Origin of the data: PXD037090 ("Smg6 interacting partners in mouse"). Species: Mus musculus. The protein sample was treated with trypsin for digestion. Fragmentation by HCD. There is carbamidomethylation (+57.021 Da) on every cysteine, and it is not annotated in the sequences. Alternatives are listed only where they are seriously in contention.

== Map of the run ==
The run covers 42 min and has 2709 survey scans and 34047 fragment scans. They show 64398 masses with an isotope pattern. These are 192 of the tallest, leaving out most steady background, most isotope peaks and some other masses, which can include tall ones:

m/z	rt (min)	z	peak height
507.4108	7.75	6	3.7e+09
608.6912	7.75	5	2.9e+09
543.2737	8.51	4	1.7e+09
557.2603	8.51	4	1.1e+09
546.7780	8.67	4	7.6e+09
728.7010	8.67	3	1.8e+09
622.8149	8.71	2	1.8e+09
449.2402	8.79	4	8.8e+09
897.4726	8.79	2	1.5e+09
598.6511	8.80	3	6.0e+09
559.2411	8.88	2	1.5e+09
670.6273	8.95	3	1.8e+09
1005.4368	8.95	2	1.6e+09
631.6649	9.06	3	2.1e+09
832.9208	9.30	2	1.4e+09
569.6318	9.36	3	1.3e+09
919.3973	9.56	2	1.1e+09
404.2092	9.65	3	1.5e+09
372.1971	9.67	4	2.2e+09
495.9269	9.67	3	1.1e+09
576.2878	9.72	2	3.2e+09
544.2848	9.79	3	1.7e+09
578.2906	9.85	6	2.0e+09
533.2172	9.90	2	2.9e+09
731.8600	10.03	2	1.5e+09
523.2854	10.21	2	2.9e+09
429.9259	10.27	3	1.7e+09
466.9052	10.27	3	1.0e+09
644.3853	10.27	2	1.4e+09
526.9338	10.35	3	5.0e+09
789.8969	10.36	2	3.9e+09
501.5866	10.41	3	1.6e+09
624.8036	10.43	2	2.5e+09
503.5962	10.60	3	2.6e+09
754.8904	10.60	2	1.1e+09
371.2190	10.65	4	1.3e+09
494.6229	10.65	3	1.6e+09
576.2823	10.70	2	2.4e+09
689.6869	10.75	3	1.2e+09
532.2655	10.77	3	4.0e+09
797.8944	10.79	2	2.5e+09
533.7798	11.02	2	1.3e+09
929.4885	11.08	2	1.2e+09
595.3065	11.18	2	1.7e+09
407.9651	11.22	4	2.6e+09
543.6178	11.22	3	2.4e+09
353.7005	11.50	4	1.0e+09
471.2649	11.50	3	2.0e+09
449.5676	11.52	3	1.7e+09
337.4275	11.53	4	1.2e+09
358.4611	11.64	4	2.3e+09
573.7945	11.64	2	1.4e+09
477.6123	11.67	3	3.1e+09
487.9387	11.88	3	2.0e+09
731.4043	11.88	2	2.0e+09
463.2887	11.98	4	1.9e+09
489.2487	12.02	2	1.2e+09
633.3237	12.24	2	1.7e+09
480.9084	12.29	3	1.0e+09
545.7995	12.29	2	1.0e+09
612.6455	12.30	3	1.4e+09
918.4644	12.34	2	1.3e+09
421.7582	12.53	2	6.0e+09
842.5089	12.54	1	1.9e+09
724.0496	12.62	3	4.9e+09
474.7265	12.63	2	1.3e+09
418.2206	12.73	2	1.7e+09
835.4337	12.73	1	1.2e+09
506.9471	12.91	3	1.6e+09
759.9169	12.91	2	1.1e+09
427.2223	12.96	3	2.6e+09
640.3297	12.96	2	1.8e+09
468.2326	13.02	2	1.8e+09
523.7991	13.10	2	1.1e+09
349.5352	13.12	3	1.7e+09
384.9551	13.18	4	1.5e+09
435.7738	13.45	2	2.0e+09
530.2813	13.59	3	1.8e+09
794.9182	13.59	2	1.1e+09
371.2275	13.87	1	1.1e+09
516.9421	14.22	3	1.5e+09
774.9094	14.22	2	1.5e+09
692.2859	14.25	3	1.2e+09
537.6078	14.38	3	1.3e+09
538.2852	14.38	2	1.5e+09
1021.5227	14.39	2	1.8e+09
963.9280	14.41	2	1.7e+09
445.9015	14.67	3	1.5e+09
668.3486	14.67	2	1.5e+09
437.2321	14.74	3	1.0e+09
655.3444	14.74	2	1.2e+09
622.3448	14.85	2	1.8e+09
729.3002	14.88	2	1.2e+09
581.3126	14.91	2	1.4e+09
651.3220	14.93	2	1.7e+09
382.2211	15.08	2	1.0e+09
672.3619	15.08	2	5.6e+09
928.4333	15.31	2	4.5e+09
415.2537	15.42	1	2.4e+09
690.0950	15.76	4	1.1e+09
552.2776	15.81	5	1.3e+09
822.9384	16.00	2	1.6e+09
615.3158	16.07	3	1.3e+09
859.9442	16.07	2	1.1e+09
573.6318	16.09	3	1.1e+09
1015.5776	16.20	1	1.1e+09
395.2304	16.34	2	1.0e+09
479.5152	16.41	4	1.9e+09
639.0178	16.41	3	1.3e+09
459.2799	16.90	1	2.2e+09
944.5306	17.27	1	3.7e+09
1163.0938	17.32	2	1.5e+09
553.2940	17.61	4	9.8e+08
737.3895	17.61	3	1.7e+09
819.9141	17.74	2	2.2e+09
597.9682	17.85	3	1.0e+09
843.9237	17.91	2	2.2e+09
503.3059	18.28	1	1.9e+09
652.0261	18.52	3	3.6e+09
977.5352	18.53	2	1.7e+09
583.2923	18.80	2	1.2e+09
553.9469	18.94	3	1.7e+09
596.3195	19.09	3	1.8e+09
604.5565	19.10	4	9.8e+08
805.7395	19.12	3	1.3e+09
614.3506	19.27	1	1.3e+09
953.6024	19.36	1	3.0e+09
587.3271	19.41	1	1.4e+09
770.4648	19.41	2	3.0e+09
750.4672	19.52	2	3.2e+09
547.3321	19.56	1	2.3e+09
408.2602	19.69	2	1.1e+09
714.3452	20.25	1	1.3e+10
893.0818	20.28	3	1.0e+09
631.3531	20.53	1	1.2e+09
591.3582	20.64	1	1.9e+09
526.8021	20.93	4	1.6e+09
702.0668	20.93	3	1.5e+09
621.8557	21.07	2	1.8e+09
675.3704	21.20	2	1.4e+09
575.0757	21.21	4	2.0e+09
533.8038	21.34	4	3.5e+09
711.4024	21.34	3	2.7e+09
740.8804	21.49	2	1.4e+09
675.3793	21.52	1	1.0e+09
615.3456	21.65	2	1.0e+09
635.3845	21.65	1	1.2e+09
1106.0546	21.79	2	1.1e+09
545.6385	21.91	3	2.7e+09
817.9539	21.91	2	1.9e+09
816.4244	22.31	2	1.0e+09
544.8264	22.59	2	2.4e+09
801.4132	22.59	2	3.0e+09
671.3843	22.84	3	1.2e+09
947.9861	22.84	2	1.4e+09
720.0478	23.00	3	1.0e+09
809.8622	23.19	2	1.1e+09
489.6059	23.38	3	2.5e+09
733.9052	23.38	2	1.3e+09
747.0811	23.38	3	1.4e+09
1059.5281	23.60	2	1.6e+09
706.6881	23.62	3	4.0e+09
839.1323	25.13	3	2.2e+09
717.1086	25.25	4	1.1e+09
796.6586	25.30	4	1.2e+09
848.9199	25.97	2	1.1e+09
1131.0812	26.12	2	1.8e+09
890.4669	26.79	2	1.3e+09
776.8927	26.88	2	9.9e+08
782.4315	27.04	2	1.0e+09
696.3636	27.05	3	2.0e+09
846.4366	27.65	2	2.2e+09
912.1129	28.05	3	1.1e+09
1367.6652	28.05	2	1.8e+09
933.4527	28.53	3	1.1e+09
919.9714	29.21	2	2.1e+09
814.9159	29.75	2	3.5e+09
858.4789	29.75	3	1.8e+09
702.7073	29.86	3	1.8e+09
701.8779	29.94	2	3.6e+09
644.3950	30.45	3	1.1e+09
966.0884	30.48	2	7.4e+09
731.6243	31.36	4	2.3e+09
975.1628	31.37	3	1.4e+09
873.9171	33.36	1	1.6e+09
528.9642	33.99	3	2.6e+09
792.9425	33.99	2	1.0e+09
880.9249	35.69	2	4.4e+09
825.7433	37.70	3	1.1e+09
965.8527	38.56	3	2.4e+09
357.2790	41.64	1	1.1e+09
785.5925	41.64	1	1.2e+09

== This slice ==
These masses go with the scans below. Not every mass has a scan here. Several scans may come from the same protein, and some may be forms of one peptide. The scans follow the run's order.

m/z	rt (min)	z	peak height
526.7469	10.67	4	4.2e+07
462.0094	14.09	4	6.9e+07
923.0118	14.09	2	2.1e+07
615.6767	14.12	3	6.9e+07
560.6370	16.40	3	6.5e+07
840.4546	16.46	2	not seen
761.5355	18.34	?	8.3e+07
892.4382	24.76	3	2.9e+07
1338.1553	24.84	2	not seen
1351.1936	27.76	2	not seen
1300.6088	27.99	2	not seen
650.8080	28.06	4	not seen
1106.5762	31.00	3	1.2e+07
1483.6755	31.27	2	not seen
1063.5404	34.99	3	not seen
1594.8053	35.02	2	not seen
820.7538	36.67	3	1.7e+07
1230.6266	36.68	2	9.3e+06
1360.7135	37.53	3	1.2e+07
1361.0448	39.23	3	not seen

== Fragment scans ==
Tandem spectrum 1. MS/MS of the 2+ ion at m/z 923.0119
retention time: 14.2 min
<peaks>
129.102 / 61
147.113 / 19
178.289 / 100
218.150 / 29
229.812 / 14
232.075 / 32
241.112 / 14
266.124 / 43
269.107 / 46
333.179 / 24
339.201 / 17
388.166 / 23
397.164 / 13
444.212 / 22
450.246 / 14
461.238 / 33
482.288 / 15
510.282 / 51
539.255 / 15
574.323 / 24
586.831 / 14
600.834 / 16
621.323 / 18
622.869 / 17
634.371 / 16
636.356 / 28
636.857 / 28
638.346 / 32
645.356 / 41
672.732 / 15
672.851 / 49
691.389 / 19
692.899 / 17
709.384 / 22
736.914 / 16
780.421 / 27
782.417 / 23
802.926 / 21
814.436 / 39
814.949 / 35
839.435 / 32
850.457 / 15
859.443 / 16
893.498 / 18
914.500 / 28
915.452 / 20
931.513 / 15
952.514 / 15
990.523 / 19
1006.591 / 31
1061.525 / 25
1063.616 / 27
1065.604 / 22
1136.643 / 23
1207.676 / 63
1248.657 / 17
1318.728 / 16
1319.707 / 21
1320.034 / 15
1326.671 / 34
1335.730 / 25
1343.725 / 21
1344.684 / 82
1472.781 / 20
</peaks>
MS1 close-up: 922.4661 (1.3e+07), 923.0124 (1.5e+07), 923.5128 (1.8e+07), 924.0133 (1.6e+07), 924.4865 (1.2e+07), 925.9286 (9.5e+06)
Plausible peptides: {"KLMHQAALLGHALQDAK": 0.99}
From: Thioredoxin reductase 3 (Txnrd3, Q99MD6)
Fragment assignments:
129.102,y1-H2O
147.113,y1
218.150,y2
241.112,int(MH-CO)
266.124,int(HQ)
269.107,int(MH)
333.179,y3
397.164,int(MHQ)
444.212,y4-NH3
450.246,int(HALQ)
461.238,y4
482.288,a4
510.282,b4
574.323,y5
600.834,b11 2+
621.323,b5-NH3
636.356,b12 2+
636.857,b12 2+ iso1
638.346,b5
645.356,y6
692.899,b13 2+
709.384,b6
736.914,y14 2+
780.421,b7
782.417,y7
814.436,b15 2+
839.435,y8
850.457,y16-NH3 2+
893.498,b8
914.500,prec-NH3 2+
952.514,y9
1006.591,b9
1063.616,b10
1065.604,y10
1136.643,y11
1207.676,y12
1318.728,y13-NH3
1335.730,y13
1472.781,y14

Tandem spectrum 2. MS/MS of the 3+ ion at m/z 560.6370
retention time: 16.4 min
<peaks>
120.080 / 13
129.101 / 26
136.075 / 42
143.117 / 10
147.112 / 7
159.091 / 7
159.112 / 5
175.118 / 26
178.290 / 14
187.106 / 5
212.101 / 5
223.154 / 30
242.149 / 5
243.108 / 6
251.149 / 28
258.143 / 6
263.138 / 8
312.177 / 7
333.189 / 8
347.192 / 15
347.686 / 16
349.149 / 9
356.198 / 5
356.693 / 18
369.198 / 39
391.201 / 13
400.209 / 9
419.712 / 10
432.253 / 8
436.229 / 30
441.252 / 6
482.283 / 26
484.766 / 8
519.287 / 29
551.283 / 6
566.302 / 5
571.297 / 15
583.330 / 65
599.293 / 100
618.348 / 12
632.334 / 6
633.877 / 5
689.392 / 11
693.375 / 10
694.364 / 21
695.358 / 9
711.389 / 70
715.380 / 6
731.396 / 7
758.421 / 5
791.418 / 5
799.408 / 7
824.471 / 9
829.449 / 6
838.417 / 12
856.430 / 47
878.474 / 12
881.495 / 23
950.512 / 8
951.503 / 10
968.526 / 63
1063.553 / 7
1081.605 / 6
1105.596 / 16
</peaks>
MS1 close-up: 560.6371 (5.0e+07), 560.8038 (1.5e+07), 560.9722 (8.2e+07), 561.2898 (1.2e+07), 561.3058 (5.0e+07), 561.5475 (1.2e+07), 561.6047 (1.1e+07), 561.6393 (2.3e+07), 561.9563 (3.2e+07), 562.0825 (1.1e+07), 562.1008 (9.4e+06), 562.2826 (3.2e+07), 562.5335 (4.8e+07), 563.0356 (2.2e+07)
Plausible peptides: {"HIANYISGIQTIGHR": 0.99}
From: Splicing factor 3B subunit 3 (Sf3b3, Q921M3)
Fragment assignments:
136.075,Imm-Y
175.118,y1
223.154,a2
242.149,int(IQ)
251.149,b2
258.143,int(ISG)
312.177,y2
347.192,y6-H2O 2+
347.686,b6-H2O 2+
349.149,int(ANY)
356.198,y6 2+
356.693,b6 2+
369.198,y3
391.201,b7-H2O 2+
400.209,b7 2+
419.712,b8-H2O 2+
436.229,b4
441.252,y8 2+
482.283,y4
484.766,y9 2+
566.302,y5-NH3
571.297,a5
583.330,y5
599.293,b5
693.375,y6-H2O
694.364,b6-H2O
711.389,y6
715.380,y13 2+
799.408,b7
824.471,y7
838.417,b8-H2O
856.430,b8
881.495,y8
950.512,y9-H2O
951.503,b9-H2O
968.526,y9
1081.605,y10

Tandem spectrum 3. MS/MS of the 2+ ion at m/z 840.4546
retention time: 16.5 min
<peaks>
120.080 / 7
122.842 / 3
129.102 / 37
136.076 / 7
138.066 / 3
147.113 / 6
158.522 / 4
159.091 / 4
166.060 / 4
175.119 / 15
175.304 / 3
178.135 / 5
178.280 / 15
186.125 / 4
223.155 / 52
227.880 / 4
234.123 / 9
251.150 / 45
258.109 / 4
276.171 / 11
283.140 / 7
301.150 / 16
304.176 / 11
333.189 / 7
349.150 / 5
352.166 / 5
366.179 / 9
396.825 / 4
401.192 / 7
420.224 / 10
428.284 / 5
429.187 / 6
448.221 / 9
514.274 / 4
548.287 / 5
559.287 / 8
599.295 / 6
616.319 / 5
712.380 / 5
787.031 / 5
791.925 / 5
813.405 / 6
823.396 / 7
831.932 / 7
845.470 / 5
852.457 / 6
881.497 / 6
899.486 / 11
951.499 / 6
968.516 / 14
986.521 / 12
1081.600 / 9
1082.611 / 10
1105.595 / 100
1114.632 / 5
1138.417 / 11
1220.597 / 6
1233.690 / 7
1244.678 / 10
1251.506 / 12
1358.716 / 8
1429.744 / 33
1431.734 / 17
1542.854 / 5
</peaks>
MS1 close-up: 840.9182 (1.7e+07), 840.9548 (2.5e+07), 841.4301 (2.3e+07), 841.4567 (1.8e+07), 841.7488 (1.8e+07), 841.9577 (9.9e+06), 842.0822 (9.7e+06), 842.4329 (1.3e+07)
The same neutral mass as scan 2, in a different charge state and at about the same time. Recurring here: scan 2's b2, b5, y1, y8, y9 and y10.
Plausible peptides: {"HIANYISGIQTIGHR": 0.99}
From: Splicing factor 3B subunit 3 (Sf3b3, Q921M3)
Fragment assignments:
136.076,Imm-Y
175.119,y1
223.155,a2
251.150,b2
304.176,b3-H2O
349.150,int(ANY)
352.166,y3-NH3
599.295,b5
712.380,b6
831.932,prec-NH3 2+
881.497,y8
951.499,b9-H2O
968.516,y9
1081.600,y10
1082.611,y10 iso1
1244.678,y11
1358.716,y12
1429.744,y13
1542.854,y14
Likely interfering peptide: VSNFKPGVYAVSVTGR (2+), giving b3 301.150, y3 333.189, b4 448.221, y8 852.457, y11 1105.595, y12 1233.690

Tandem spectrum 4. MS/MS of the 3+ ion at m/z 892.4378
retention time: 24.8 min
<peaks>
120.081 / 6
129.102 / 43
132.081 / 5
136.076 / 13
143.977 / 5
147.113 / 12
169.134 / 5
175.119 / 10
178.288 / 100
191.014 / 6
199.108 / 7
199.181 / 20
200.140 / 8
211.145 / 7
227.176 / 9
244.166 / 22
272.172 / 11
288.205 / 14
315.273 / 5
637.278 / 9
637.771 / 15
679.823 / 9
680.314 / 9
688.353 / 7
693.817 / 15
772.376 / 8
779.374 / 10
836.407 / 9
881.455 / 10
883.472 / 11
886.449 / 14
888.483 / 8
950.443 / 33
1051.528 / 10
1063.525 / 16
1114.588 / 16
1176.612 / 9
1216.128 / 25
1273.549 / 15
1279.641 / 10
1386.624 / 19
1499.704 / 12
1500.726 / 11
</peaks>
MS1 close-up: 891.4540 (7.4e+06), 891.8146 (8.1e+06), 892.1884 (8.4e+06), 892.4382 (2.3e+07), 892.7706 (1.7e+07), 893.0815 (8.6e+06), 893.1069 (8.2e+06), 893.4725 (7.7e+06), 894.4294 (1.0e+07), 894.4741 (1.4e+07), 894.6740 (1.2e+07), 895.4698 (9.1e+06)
Plausible peptides: {"LLQDDSAHDYDLIIIGGGSGGLSCAK": 0.90}
From: Thioredoxin reductase 3 (Txnrd3, Q99MD6)
Fragment assignments:
129.102,y1-H2O
136.076,Imm-Y
147.113,y1
199.181,a2
200.140,y2-H2O
227.176,b2
637.278,b11 2+
693.817,b12 2+
779.374,y8
836.407,y9
886.449,prec-H2O 3+
950.443,y11
1063.525,y12
1176.612,y13
1273.549,b11
1386.624,b12
1499.704,b13

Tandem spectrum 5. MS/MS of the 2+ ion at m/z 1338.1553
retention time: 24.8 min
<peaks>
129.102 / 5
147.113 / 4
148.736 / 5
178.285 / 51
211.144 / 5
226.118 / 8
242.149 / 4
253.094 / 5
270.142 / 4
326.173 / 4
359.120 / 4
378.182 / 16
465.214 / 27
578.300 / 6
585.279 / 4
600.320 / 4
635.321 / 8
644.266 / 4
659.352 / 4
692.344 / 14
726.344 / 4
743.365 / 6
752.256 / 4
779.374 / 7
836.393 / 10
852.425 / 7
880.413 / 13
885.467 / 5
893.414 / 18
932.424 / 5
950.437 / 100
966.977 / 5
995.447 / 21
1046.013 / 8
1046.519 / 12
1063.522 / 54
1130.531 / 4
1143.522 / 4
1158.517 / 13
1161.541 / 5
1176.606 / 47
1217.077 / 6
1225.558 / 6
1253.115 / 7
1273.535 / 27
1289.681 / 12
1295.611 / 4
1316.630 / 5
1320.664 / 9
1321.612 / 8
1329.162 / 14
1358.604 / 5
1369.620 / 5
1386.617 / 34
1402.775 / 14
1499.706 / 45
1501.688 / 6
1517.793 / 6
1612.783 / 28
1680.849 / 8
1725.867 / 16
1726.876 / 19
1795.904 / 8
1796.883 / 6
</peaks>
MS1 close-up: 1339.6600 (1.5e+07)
Same neutral mass as scan 4, at another charge and at about the same time. Shared peaks include scan 4's b12, b13, y1, y8, y9, y11, y12 and y13.
Plausible peptides: {"LLQDDSAHDYDLIIIGGGSGGLSCAK": 0.99}
From: Thioredoxin reductase 3 (Txnrd3, Q99MD6)
Fragment assignments:
129.102,y1-H2O
147.113,y1
242.149,int(LQ)
253.094,int(HD)
359.120,int(QDD)
378.182,y3
465.214,y4
578.300,y5
635.321,y6
692.344,y7
743.365,b7
779.374,y8
836.393,y9
852.425,a8
880.413,b8
893.414,y10
932.424,y11-H2O
950.437,y11
966.977,y19 2+
995.447,b9
1046.013,y21 2+
1046.519,y21 2+ iso1
1063.522,y12
1158.517,b10
1176.606,y13
1273.535,b11
1289.681,y14
1329.162,prec-H2O 2+
1386.617,b12
1402.775,y15
1499.706,b13
1517.793,y16
1612.783,b14
1680.849,y17
1725.867,b15
1726.876,b15 iso1
1795.904,y18

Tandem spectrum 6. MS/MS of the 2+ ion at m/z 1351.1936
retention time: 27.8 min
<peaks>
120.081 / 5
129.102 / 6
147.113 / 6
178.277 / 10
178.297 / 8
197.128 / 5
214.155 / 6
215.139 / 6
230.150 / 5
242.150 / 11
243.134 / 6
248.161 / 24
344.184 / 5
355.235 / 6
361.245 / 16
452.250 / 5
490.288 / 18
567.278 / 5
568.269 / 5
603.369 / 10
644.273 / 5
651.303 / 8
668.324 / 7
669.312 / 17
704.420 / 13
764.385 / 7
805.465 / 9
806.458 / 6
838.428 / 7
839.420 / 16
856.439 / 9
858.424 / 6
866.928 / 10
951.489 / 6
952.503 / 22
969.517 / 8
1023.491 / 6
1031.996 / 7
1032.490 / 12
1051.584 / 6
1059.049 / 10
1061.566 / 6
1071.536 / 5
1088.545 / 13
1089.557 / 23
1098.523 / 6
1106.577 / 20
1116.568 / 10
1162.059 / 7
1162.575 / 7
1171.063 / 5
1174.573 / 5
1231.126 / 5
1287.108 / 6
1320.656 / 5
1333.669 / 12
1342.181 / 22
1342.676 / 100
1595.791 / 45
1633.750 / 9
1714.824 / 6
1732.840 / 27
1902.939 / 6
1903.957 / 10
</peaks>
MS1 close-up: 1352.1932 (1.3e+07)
Plausible peptides: {"QLLDDTIGIHPTCGEVFTTLEITK": 0.99}
From: Thioredoxin reductase 3 (Txnrd3, Q99MD6)
Fragment assignments:
120.081,Imm-F
129.102,y1-H2O
147.113,y1
197.128,int(TI-H2O)
214.155,a2
215.139,int(TI)
230.150,y2-H2O
242.150,b2
243.134,int(LE)
248.161,y2
355.235,b3
361.245,y3
452.250,b4-H2O
490.288,y4
567.278,b5-H2O
568.269,b5-NH3
603.369,y5
644.273,int(PTCGEV)
668.324,b6-H2O
669.312,b6-NH3
704.420,y6
805.465,y7
838.428,b8-H2O
839.420,b8-NH3
856.439,b8
858.424,y15-NH3 2+
866.928,y15 2+
952.503,b9-NH3
969.517,b9
1051.584,y9
1059.049,y19 2+
1089.557,b10-NH3
1106.577,b10
1116.568,y20 2+
1162.059,b21-H2O 2+
1162.575,b21-NH3 2+
1171.063,b21 2+
1342.181,prec-H2O 2+
1342.676,prec-NH3 2+
1595.791,y14
1633.750,b15-NH3
1714.824,y15-H2O
1732.840,y15
1902.939,y17
1903.957,y17 iso1

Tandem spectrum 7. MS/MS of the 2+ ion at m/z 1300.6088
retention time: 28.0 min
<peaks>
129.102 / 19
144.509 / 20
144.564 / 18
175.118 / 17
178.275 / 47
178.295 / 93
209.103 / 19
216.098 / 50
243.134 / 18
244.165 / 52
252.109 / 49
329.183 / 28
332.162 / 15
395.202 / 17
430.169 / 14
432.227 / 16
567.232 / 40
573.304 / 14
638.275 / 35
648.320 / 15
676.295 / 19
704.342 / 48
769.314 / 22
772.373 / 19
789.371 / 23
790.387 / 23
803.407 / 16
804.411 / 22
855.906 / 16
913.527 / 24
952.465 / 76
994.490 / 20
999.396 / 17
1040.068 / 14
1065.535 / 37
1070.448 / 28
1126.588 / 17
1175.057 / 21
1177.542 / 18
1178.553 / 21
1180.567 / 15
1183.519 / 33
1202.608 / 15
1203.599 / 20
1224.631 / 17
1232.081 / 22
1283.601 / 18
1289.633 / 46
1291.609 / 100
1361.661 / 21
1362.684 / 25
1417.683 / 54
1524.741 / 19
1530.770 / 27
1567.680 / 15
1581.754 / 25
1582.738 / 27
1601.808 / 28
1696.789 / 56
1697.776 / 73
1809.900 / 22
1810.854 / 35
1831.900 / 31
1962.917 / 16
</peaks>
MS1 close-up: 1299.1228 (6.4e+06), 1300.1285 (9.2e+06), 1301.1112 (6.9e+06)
Plausible peptides: {"HNWEAMTEAIQSHIGSLNWGYR": 0.99}
From: Thioredoxin reductase 3 (Txnrd3, Q99MD6)
Fragment assignments:
175.118,y1
252.109,b2
329.183,int(IQS)
395.202,y3
430.169,int(NWE)
567.232,b4
638.275,b5
769.314,b6
952.465,y8
999.396,b8
1065.535,y9
1070.448,b9
1175.057,y20 2+
1183.519,b10
1202.608,y10
1232.081,y21 2+
1289.633,y11
1291.609,prec-H2O 2+
1417.683,y12
1530.770,y13
1601.808,y14
1831.900,y16
1962.917,y17

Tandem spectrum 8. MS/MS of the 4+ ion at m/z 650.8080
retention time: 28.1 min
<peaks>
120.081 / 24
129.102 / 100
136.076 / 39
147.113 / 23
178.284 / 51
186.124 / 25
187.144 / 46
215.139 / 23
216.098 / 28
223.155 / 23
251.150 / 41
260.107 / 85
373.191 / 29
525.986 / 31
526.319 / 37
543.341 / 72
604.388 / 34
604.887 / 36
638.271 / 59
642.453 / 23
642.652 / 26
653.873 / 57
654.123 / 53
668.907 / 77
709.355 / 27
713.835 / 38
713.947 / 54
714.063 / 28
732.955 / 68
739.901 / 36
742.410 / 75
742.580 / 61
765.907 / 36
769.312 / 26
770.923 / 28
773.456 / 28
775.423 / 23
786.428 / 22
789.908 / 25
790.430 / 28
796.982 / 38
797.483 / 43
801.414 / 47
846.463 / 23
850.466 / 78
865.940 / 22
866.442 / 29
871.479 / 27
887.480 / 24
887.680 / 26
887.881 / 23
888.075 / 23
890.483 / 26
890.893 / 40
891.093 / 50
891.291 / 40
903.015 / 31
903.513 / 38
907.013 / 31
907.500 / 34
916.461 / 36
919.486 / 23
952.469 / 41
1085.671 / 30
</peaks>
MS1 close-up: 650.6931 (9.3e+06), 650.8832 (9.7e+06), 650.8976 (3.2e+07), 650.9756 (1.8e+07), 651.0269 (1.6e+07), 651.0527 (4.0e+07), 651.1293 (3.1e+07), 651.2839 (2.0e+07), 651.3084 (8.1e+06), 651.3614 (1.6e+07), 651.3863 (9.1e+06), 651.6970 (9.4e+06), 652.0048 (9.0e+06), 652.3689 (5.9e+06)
Same neutral mass as scan 7, at another charge and at about the same time. Recurring here: scan 7's b5, b6 and y8.
Plausible peptides: {"HNWEAMTEAIQSHIGSLNWGYR": 0.90}
From: Thioredoxin reductase 3 (Txnrd3, Q99MD6)
Fragment assignments:
136.076,Imm-Y
638.271,b5
709.355,y12 2+
769.312,b6
801.414,y14 2+
865.940,y15 2+
866.442,y15 2+ iso1
916.461,y16 2+
952.469,y8

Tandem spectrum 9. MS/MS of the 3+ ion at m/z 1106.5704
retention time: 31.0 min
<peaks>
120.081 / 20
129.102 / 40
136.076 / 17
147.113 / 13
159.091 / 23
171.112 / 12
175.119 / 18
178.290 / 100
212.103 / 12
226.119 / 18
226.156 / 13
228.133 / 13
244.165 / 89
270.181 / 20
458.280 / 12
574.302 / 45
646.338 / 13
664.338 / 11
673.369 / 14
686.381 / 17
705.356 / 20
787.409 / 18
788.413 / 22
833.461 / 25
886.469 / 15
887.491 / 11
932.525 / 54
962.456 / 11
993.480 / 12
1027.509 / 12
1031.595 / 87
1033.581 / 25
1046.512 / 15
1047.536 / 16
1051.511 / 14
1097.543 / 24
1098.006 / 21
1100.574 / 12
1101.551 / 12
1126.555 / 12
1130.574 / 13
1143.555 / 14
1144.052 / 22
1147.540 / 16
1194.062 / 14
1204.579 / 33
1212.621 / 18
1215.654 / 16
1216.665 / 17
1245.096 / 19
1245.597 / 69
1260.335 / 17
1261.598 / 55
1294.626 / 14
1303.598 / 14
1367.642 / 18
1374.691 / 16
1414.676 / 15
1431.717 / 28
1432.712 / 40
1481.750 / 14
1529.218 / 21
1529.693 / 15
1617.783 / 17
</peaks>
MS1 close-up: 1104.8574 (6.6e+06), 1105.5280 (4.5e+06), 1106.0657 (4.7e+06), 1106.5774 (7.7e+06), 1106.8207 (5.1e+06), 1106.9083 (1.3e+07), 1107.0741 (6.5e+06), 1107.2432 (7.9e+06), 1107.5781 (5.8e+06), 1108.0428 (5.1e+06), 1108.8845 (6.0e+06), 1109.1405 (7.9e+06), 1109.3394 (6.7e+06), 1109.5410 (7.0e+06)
Plausible peptides: {"KVMVLDFVVPSPQGTTWGLGGTCVNVGCIPK picked at isotope +1": 0.99}
From: Thioredoxin reductase 3 (Txnrd3, Q99MD6)
Fragment assignments:
120.081,Imm-F
129.102,y1-H2O
147.113,y1
159.091,Imm-W
171.112,int(GL)
226.119,int(PQ)
226.156,y2-H2O
228.133,int(GLG)
244.165,y2
458.280,b4
574.302,y5
673.369,y6
686.381,b6
787.409,y7
788.413,y7 iso1
833.461,b7
932.525,b8
1031.595,b9
1046.512,y9
1051.511,y20 2+
1143.555,y22 2+
1144.052,y22 2+ iso1
1204.579,y11
1261.598,y12
1374.691,y13
1414.676,y14-NH3
1431.717,y14
1432.712,y14 iso1
1617.783,y15

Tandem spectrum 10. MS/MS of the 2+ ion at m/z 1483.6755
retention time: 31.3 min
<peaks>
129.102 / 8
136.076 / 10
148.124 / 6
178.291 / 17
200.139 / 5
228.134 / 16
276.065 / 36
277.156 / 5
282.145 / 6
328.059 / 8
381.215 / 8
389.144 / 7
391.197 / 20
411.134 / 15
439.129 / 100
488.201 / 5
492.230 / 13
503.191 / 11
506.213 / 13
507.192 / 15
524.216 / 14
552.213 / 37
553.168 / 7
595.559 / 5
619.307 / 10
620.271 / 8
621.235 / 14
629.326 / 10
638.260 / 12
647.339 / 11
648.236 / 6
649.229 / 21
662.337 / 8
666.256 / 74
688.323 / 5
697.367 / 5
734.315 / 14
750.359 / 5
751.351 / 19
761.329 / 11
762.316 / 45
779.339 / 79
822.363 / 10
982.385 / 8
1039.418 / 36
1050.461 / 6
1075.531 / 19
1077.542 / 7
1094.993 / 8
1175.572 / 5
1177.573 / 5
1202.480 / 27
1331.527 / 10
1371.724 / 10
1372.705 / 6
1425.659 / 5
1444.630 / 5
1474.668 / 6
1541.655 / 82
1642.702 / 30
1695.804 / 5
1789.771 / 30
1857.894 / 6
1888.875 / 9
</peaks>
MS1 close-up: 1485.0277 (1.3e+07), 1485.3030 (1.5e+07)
Plausible peptides: {"CDYINIPTTVFTPLEYGCCGLSEEK": 0.90}
From: Thioredoxin reductase 3 (Txnrd3, Q99MD6)
Fragment assignments:
129.102,y1-H2O
136.076,Imm-Y
200.139,int(IN-CO)
228.134,int(IN)
276.065,b2
277.156,int(YI)
391.197,int(YIN)
411.134,a3
439.129,b3
492.230,y4
524.216,a4
552.213,b4
638.260,a5
647.339,int(PTTVFT)
649.229,b5-NH3
662.337,y6
666.256,b5
761.329,b6-H2O
762.316,b6-NH3
779.339,b6
822.363,y7
982.385,y8
1039.418,y9
1202.480,y10
1331.527,y11
1425.659,b12
1474.668,prec-H2O 2+
1541.655,y13
1642.702,y14
1789.771,y15

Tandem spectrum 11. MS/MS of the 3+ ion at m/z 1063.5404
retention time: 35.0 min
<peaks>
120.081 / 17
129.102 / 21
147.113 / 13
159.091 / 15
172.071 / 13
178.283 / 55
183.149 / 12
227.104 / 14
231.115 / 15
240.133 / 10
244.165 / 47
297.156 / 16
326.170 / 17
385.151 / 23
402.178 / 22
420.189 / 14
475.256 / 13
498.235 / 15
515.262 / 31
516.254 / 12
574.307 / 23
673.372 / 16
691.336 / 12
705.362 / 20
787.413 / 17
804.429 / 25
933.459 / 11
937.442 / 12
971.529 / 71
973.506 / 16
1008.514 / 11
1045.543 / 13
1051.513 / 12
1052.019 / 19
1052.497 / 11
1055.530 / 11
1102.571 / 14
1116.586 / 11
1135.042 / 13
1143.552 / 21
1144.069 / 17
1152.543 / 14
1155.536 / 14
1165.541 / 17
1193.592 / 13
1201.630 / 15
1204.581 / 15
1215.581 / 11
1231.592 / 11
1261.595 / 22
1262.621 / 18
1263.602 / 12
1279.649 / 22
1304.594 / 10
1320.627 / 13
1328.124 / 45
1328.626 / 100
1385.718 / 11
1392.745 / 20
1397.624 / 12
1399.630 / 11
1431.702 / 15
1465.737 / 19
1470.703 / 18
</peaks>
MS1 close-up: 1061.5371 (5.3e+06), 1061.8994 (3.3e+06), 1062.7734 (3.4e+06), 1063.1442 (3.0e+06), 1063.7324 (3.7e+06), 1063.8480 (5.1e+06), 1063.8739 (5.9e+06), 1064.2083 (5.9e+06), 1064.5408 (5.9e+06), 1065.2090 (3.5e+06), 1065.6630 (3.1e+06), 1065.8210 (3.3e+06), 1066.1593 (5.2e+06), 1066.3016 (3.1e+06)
Plausible peptides: {"VMVLDFVVPSPQGTTWGLGGTCVNVGCIPK": 0.90}
From: Thioredoxin reductase 3 (Txnrd3, Q99MD6)
Fragment assignments:
120.081,Imm-F
129.102,y1-H2O
147.113,y1
159.091,Imm-W
231.115,b2
244.165,y2
475.256,int(VLDF)
574.307,y5
673.372,y6
705.362,b6
787.413,y7
804.429,b7
1051.513,y20 2+
1052.019,y20 2+ iso1
1135.042,y22-NH3 2+
1143.552,y22 2+
1204.581,y11
1261.595,y12
1431.702,y14

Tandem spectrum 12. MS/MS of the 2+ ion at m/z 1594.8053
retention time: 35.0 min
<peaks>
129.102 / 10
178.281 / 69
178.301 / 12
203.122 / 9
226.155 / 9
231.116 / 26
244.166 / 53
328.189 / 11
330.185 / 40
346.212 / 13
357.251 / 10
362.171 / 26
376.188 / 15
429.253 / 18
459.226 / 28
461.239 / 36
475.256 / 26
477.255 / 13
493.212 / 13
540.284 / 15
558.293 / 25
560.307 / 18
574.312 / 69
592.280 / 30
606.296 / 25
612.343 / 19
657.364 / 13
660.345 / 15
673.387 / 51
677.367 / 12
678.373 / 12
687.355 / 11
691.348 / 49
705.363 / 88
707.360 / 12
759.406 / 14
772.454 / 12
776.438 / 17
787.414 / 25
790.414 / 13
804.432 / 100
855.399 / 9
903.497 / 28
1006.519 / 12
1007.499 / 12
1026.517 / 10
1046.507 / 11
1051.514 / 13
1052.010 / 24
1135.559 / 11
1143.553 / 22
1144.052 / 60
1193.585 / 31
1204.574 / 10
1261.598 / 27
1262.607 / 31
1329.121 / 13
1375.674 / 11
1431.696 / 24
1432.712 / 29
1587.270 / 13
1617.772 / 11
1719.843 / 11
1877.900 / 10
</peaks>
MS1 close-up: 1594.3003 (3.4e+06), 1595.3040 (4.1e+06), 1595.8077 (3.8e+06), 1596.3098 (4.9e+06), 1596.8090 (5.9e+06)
The same neutral mass as scan 11, at another charge and at about the same time. Recurring here: scan 11's y2, y5, y7, y11, y12, y14, y20 2+ and y22 2+.
Plausible peptides: {"VMVLDFVVPSPQGTTWGLGGTCVNVGCIPK": 0.99}
From: Thioredoxin reductase 3 (Txnrd3, Q99MD6)
Fragment assignments:
129.102,y1-H2O
203.122,a2
226.155,y2-H2O
231.116,b2
244.166,y2
328.189,int(VLD)
330.185,b3
346.212,int(FVV)
357.251,y3
362.171,int(DFV)
376.188,int(LDF)
459.226,int(MVLD)
461.239,int(DFVV)
475.256,int(VLDF)
540.284,b5-H2O
558.293,b5
574.312,y5
677.367,a6
687.355,b6-H2O
705.363,b6
776.438,a7
787.414,y7
804.432,b7
903.497,b8
1046.507,y9
1051.514,y20 2+
1052.010,y20 2+ iso1
1143.553,y22 2+
1204.574,y11
1261.598,y12
1262.607,y12 iso1
1431.696,y14
1617.772,y15

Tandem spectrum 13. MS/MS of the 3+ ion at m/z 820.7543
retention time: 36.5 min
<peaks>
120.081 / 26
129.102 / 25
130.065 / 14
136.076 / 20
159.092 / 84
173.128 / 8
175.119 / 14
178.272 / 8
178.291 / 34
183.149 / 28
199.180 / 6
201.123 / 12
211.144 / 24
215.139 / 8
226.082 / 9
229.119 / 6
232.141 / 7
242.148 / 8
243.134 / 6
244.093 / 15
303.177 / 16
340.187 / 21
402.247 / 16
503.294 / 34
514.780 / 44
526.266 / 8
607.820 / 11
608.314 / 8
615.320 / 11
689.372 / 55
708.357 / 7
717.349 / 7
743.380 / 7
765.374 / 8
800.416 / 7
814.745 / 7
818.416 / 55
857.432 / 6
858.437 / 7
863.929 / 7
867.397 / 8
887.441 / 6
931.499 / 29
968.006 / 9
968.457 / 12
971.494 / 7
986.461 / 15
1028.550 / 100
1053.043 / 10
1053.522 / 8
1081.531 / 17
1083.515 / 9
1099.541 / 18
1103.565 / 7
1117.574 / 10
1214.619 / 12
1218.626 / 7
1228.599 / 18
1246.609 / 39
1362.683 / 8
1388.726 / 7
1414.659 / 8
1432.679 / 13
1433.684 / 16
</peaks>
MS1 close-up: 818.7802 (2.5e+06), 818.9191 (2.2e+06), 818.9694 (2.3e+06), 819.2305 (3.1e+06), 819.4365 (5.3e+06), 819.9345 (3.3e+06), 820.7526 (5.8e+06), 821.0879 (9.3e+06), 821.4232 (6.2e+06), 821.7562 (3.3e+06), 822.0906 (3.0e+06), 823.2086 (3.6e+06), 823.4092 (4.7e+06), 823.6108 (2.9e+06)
Plausible peptides: {"ENLEVYHTLFWPLEWTVAGR": 0.90}
From: Thioredoxin reductase 3 (Txnrd3, Q99MD6)
Fragment assignments:
120.081,Imm-F
136.076,Imm-Y
159.092,Imm-W
173.128,int(TV-CO)
175.119,y1
183.149,int(PL-CO)
201.123,int(TV)
211.144,int(PL)
215.139,int(TL)
226.082,b2-H2O
229.119,int(EV)
232.141,y2
243.134,int(LE)
244.093,b2
303.177,y3
340.187,int(PLE)
402.247,y4
503.294,y5
514.780,y9 2+
526.266,int(WPLE)
607.820,y10 2+
689.372,y6
765.374,b12 2+
814.745,prec-H2O 3+
818.416,y7
867.397,b7-H2O
931.499,y8
986.461,b8
1028.550,y9
1081.531,b9-H2O
1099.541,b9
1228.599,b10-H2O
1246.609,b10
1432.679,b11
1433.684,b11 iso1

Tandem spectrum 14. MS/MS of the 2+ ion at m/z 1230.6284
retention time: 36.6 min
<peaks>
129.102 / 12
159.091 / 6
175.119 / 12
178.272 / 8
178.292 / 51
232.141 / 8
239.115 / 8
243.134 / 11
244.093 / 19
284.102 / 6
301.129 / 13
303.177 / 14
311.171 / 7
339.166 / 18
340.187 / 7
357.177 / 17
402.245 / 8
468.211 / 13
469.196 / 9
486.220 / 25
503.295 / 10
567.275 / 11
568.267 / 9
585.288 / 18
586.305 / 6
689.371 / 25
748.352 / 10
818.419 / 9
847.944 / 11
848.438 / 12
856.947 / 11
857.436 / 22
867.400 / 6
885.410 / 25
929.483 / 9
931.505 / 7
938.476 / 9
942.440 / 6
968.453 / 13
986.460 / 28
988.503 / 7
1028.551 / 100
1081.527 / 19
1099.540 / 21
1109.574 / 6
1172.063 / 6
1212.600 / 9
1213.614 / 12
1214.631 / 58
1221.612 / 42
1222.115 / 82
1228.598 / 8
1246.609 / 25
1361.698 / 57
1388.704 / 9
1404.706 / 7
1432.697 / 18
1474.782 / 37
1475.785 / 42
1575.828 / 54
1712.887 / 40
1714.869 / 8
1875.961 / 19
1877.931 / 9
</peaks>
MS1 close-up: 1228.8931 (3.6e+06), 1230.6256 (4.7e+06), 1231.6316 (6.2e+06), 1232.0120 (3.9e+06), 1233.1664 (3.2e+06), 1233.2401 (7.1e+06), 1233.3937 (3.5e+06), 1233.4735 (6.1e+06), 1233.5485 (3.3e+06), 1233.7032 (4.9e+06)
The same neutral mass as scan 13, in a different charge state and at about the same time. Recurring here: scan 13's y2, y3, y4, y5, y6, y7, y8 and y9.
Plausible peptides: {"ENLEVYHTLFWPLEWTVAGR": 0.90}
From: Thioredoxin reductase 3 (Txnrd3, Q99MD6)
Fragment assignments:
159.091,Imm-W
175.119,y1
232.141,y2
239.115,int(HT)
243.134,int(LE)
244.093,b2
301.129,int(YH)
303.177,y3
339.166,b3-H2O
340.187,int(PLE)
357.177,b3
402.245,y4
468.211,b4-H2O
469.196,b4-NH3
486.220,b4
503.295,y5
567.275,b5-H2O
568.267,b5-NH3
585.288,b5
689.371,y6
748.352,b6
818.419,y7
847.944,y14-H2O 2+
848.438,y14-NH3 2+
856.947,y14 2+
867.400,b7-H2O
885.410,b7
929.483,y15-H2O 2+
931.505,y8
938.476,y15 2+
968.453,b8-H2O
986.460,b8
1028.551,y9
1081.527,b9-H2O
1099.540,b9
1214.631,y10
1221.612,prec-H2O 2+
1222.115,prec-NH3 2+
1228.598,b10-H2O
1246.609,b10
1361.698,y11
1432.697,b11
1474.782,y12
1475.785,y12 iso1
1575.828,y13
1712.887,y14
1875.961,y15

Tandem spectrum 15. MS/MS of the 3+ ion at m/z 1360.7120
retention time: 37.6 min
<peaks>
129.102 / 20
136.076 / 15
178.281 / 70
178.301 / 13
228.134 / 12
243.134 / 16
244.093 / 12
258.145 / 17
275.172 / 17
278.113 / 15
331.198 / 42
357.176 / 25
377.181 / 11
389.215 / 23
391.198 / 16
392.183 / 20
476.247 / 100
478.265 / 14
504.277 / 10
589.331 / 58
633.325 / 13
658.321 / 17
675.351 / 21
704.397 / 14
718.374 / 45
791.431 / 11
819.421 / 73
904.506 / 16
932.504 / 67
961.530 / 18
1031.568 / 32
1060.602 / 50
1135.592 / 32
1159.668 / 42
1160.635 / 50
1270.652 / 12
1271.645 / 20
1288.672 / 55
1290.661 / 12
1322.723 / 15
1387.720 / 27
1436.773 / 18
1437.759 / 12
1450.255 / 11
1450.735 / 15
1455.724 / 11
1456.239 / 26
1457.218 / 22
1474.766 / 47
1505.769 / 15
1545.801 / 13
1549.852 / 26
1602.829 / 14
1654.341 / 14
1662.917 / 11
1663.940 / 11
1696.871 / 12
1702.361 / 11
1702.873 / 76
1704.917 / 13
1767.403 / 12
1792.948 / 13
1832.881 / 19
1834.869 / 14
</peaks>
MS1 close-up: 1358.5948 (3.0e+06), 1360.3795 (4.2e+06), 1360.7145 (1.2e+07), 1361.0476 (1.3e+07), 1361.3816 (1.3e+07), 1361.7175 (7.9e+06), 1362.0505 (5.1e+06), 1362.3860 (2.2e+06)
Plausible peptides: {"VKELFSSLGVVYNILELDQVDDGASVQEVLTEISNQK picked at isotope +1": 0.98}
From: Thioredoxin reductase 3 (Txnrd3, Q99MD6)
Fragment assignments:
129.102,y1-H2O
136.076,Imm-Y
228.134,int(NI)
243.134,int(EL)
244.093,int(DQ)
258.145,y2-NH3
275.172,y2
278.113,int(YN)
357.176,int(LDQ)
377.181,int(VYN)
389.215,y3
391.198,int(YNI)
476.247,y4
504.277,int(YNIL)
589.331,y5
704.397,b6
718.374,y6
791.431,b7
819.421,y7
904.506,b8
932.504,y8
961.530,b9
1031.568,y9
1060.602,b10
1159.668,b11
1160.635,y10
1270.652,y11-H2O
1271.645,y11-NH3
1288.672,y11
1322.723,b12
1387.720,y12
1436.773,b13
1474.766,y13
1545.801,y14
1549.852,b14
1602.829,y15
1662.917,b15
1832.881,y17

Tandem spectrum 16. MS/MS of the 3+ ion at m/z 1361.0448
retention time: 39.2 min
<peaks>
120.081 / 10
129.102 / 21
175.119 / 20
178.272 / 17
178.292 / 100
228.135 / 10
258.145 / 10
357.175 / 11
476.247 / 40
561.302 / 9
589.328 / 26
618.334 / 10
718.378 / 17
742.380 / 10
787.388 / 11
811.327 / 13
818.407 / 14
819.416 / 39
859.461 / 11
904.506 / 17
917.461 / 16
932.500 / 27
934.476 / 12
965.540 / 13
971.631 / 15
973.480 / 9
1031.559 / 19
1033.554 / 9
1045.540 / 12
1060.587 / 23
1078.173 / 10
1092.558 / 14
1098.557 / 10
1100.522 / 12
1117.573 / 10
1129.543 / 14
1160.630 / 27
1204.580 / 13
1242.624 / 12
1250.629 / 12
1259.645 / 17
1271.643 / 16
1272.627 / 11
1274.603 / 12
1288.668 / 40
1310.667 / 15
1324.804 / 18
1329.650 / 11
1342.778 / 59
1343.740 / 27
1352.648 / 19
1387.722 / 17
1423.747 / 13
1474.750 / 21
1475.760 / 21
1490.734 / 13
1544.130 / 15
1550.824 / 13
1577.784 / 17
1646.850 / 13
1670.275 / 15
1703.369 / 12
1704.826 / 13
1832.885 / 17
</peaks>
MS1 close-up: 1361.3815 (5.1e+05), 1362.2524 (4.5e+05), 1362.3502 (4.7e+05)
Plausible peptides: {"VKELFSSLGVVYNILELDQVDDGASVQEVLTEISNQK picked at isotope +2": 0.65, "VKELFSSLGVVYN(+0.98)ILELDQVDDGASVQEVLTEISNQK picked at isotope +1": 0.25}
A deamidated peptide is hard to tell from a heavier isotope of the unmodified one.
From: Thioredoxin reductase 3 (Txnrd3, Q99MD6)
Fragment assignments, assuming the first:
120.081,Imm-F
129.102,y1-H2O
258.145,y2-NH3
357.175,int(LDQ)
476.247,y4
589.328,y5
718.378,y6
819.416,y7
904.506,b8
932.500,y8
1031.559,y9
1060.587,b10
1160.630,y10
1271.643,y11-NH3
1288.668,y11
1387.722,y12
1474.750,y13
1475.760,y13 iso1
1832.885,y17

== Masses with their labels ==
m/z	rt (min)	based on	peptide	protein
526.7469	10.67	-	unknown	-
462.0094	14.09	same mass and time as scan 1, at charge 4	KLMHQAALLGHALQDAK	Txnrd3
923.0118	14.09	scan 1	KLMHQAALLGHALQDAK	Txnrd3
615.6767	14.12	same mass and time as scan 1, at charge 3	KLMHQAALLGHALQDAK	Txnrd3
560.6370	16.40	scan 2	HIANYISGIQTIGHR	Sf3b3
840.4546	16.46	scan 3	HIANYISGIQTIGHR	Sf3b3
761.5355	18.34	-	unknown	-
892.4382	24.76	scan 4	LLQDDSAHDYDLIIIGGGSGGLSCAK	Txnrd3
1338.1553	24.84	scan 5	LLQDDSAHDYDLIIIGGGSGGLSCAK	Txnrd3
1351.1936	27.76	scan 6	QLLDDTIGIHPTCGEVFTTLEITK	Txnrd3
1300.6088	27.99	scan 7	HNWEAMTEAIQSHIGSLNWGYR	Txnrd3
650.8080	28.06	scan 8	HNWEAMTEAIQSHIGSLNWGYR	Txnrd3
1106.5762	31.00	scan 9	KVMVLDFVVPSPQGTTWGLGGTCVNVGCIPK picked at isotope +1	Txnrd3
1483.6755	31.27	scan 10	CDYINIPTTVFTPLEYGCCGLSEEK	Txnrd3
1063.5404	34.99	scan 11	VMVLDFVVPSPQGTTWGLGGTCVNVGCIPK	Txnrd3
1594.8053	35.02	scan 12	VMVLDFVVPSPQGTTWGLGGTCVNVGCIPK	Txnrd3
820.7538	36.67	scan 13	ENLEVYHTLFWPLEWTVAGR	Txnrd3
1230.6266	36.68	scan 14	ENLEVYHTLFWPLEWTVAGR	Txnrd3
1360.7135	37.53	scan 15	VKELFSSLGVVYNILELDQVDDGASVQEVLTEISNQK picked at isotope +1	Txnrd3
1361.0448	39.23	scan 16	VKELFSSLGVVYNILELDQVDDGASVQEVLTEISNQK picked at isotope +2 (uncertain)	Txnrd3

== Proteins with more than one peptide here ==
- Scans 1, 4, 5, 6, 7, 8, 9, 10, 11, 12, 13, 14, 15 and 16: 9 peptides of Thioredoxin reductase 3 (Txnrd3, Q99MD6). These scans cover residues 91-127, 157-182, 190-237, 249-270, 518-542, 550-569 and 616-639 of its 652 residues.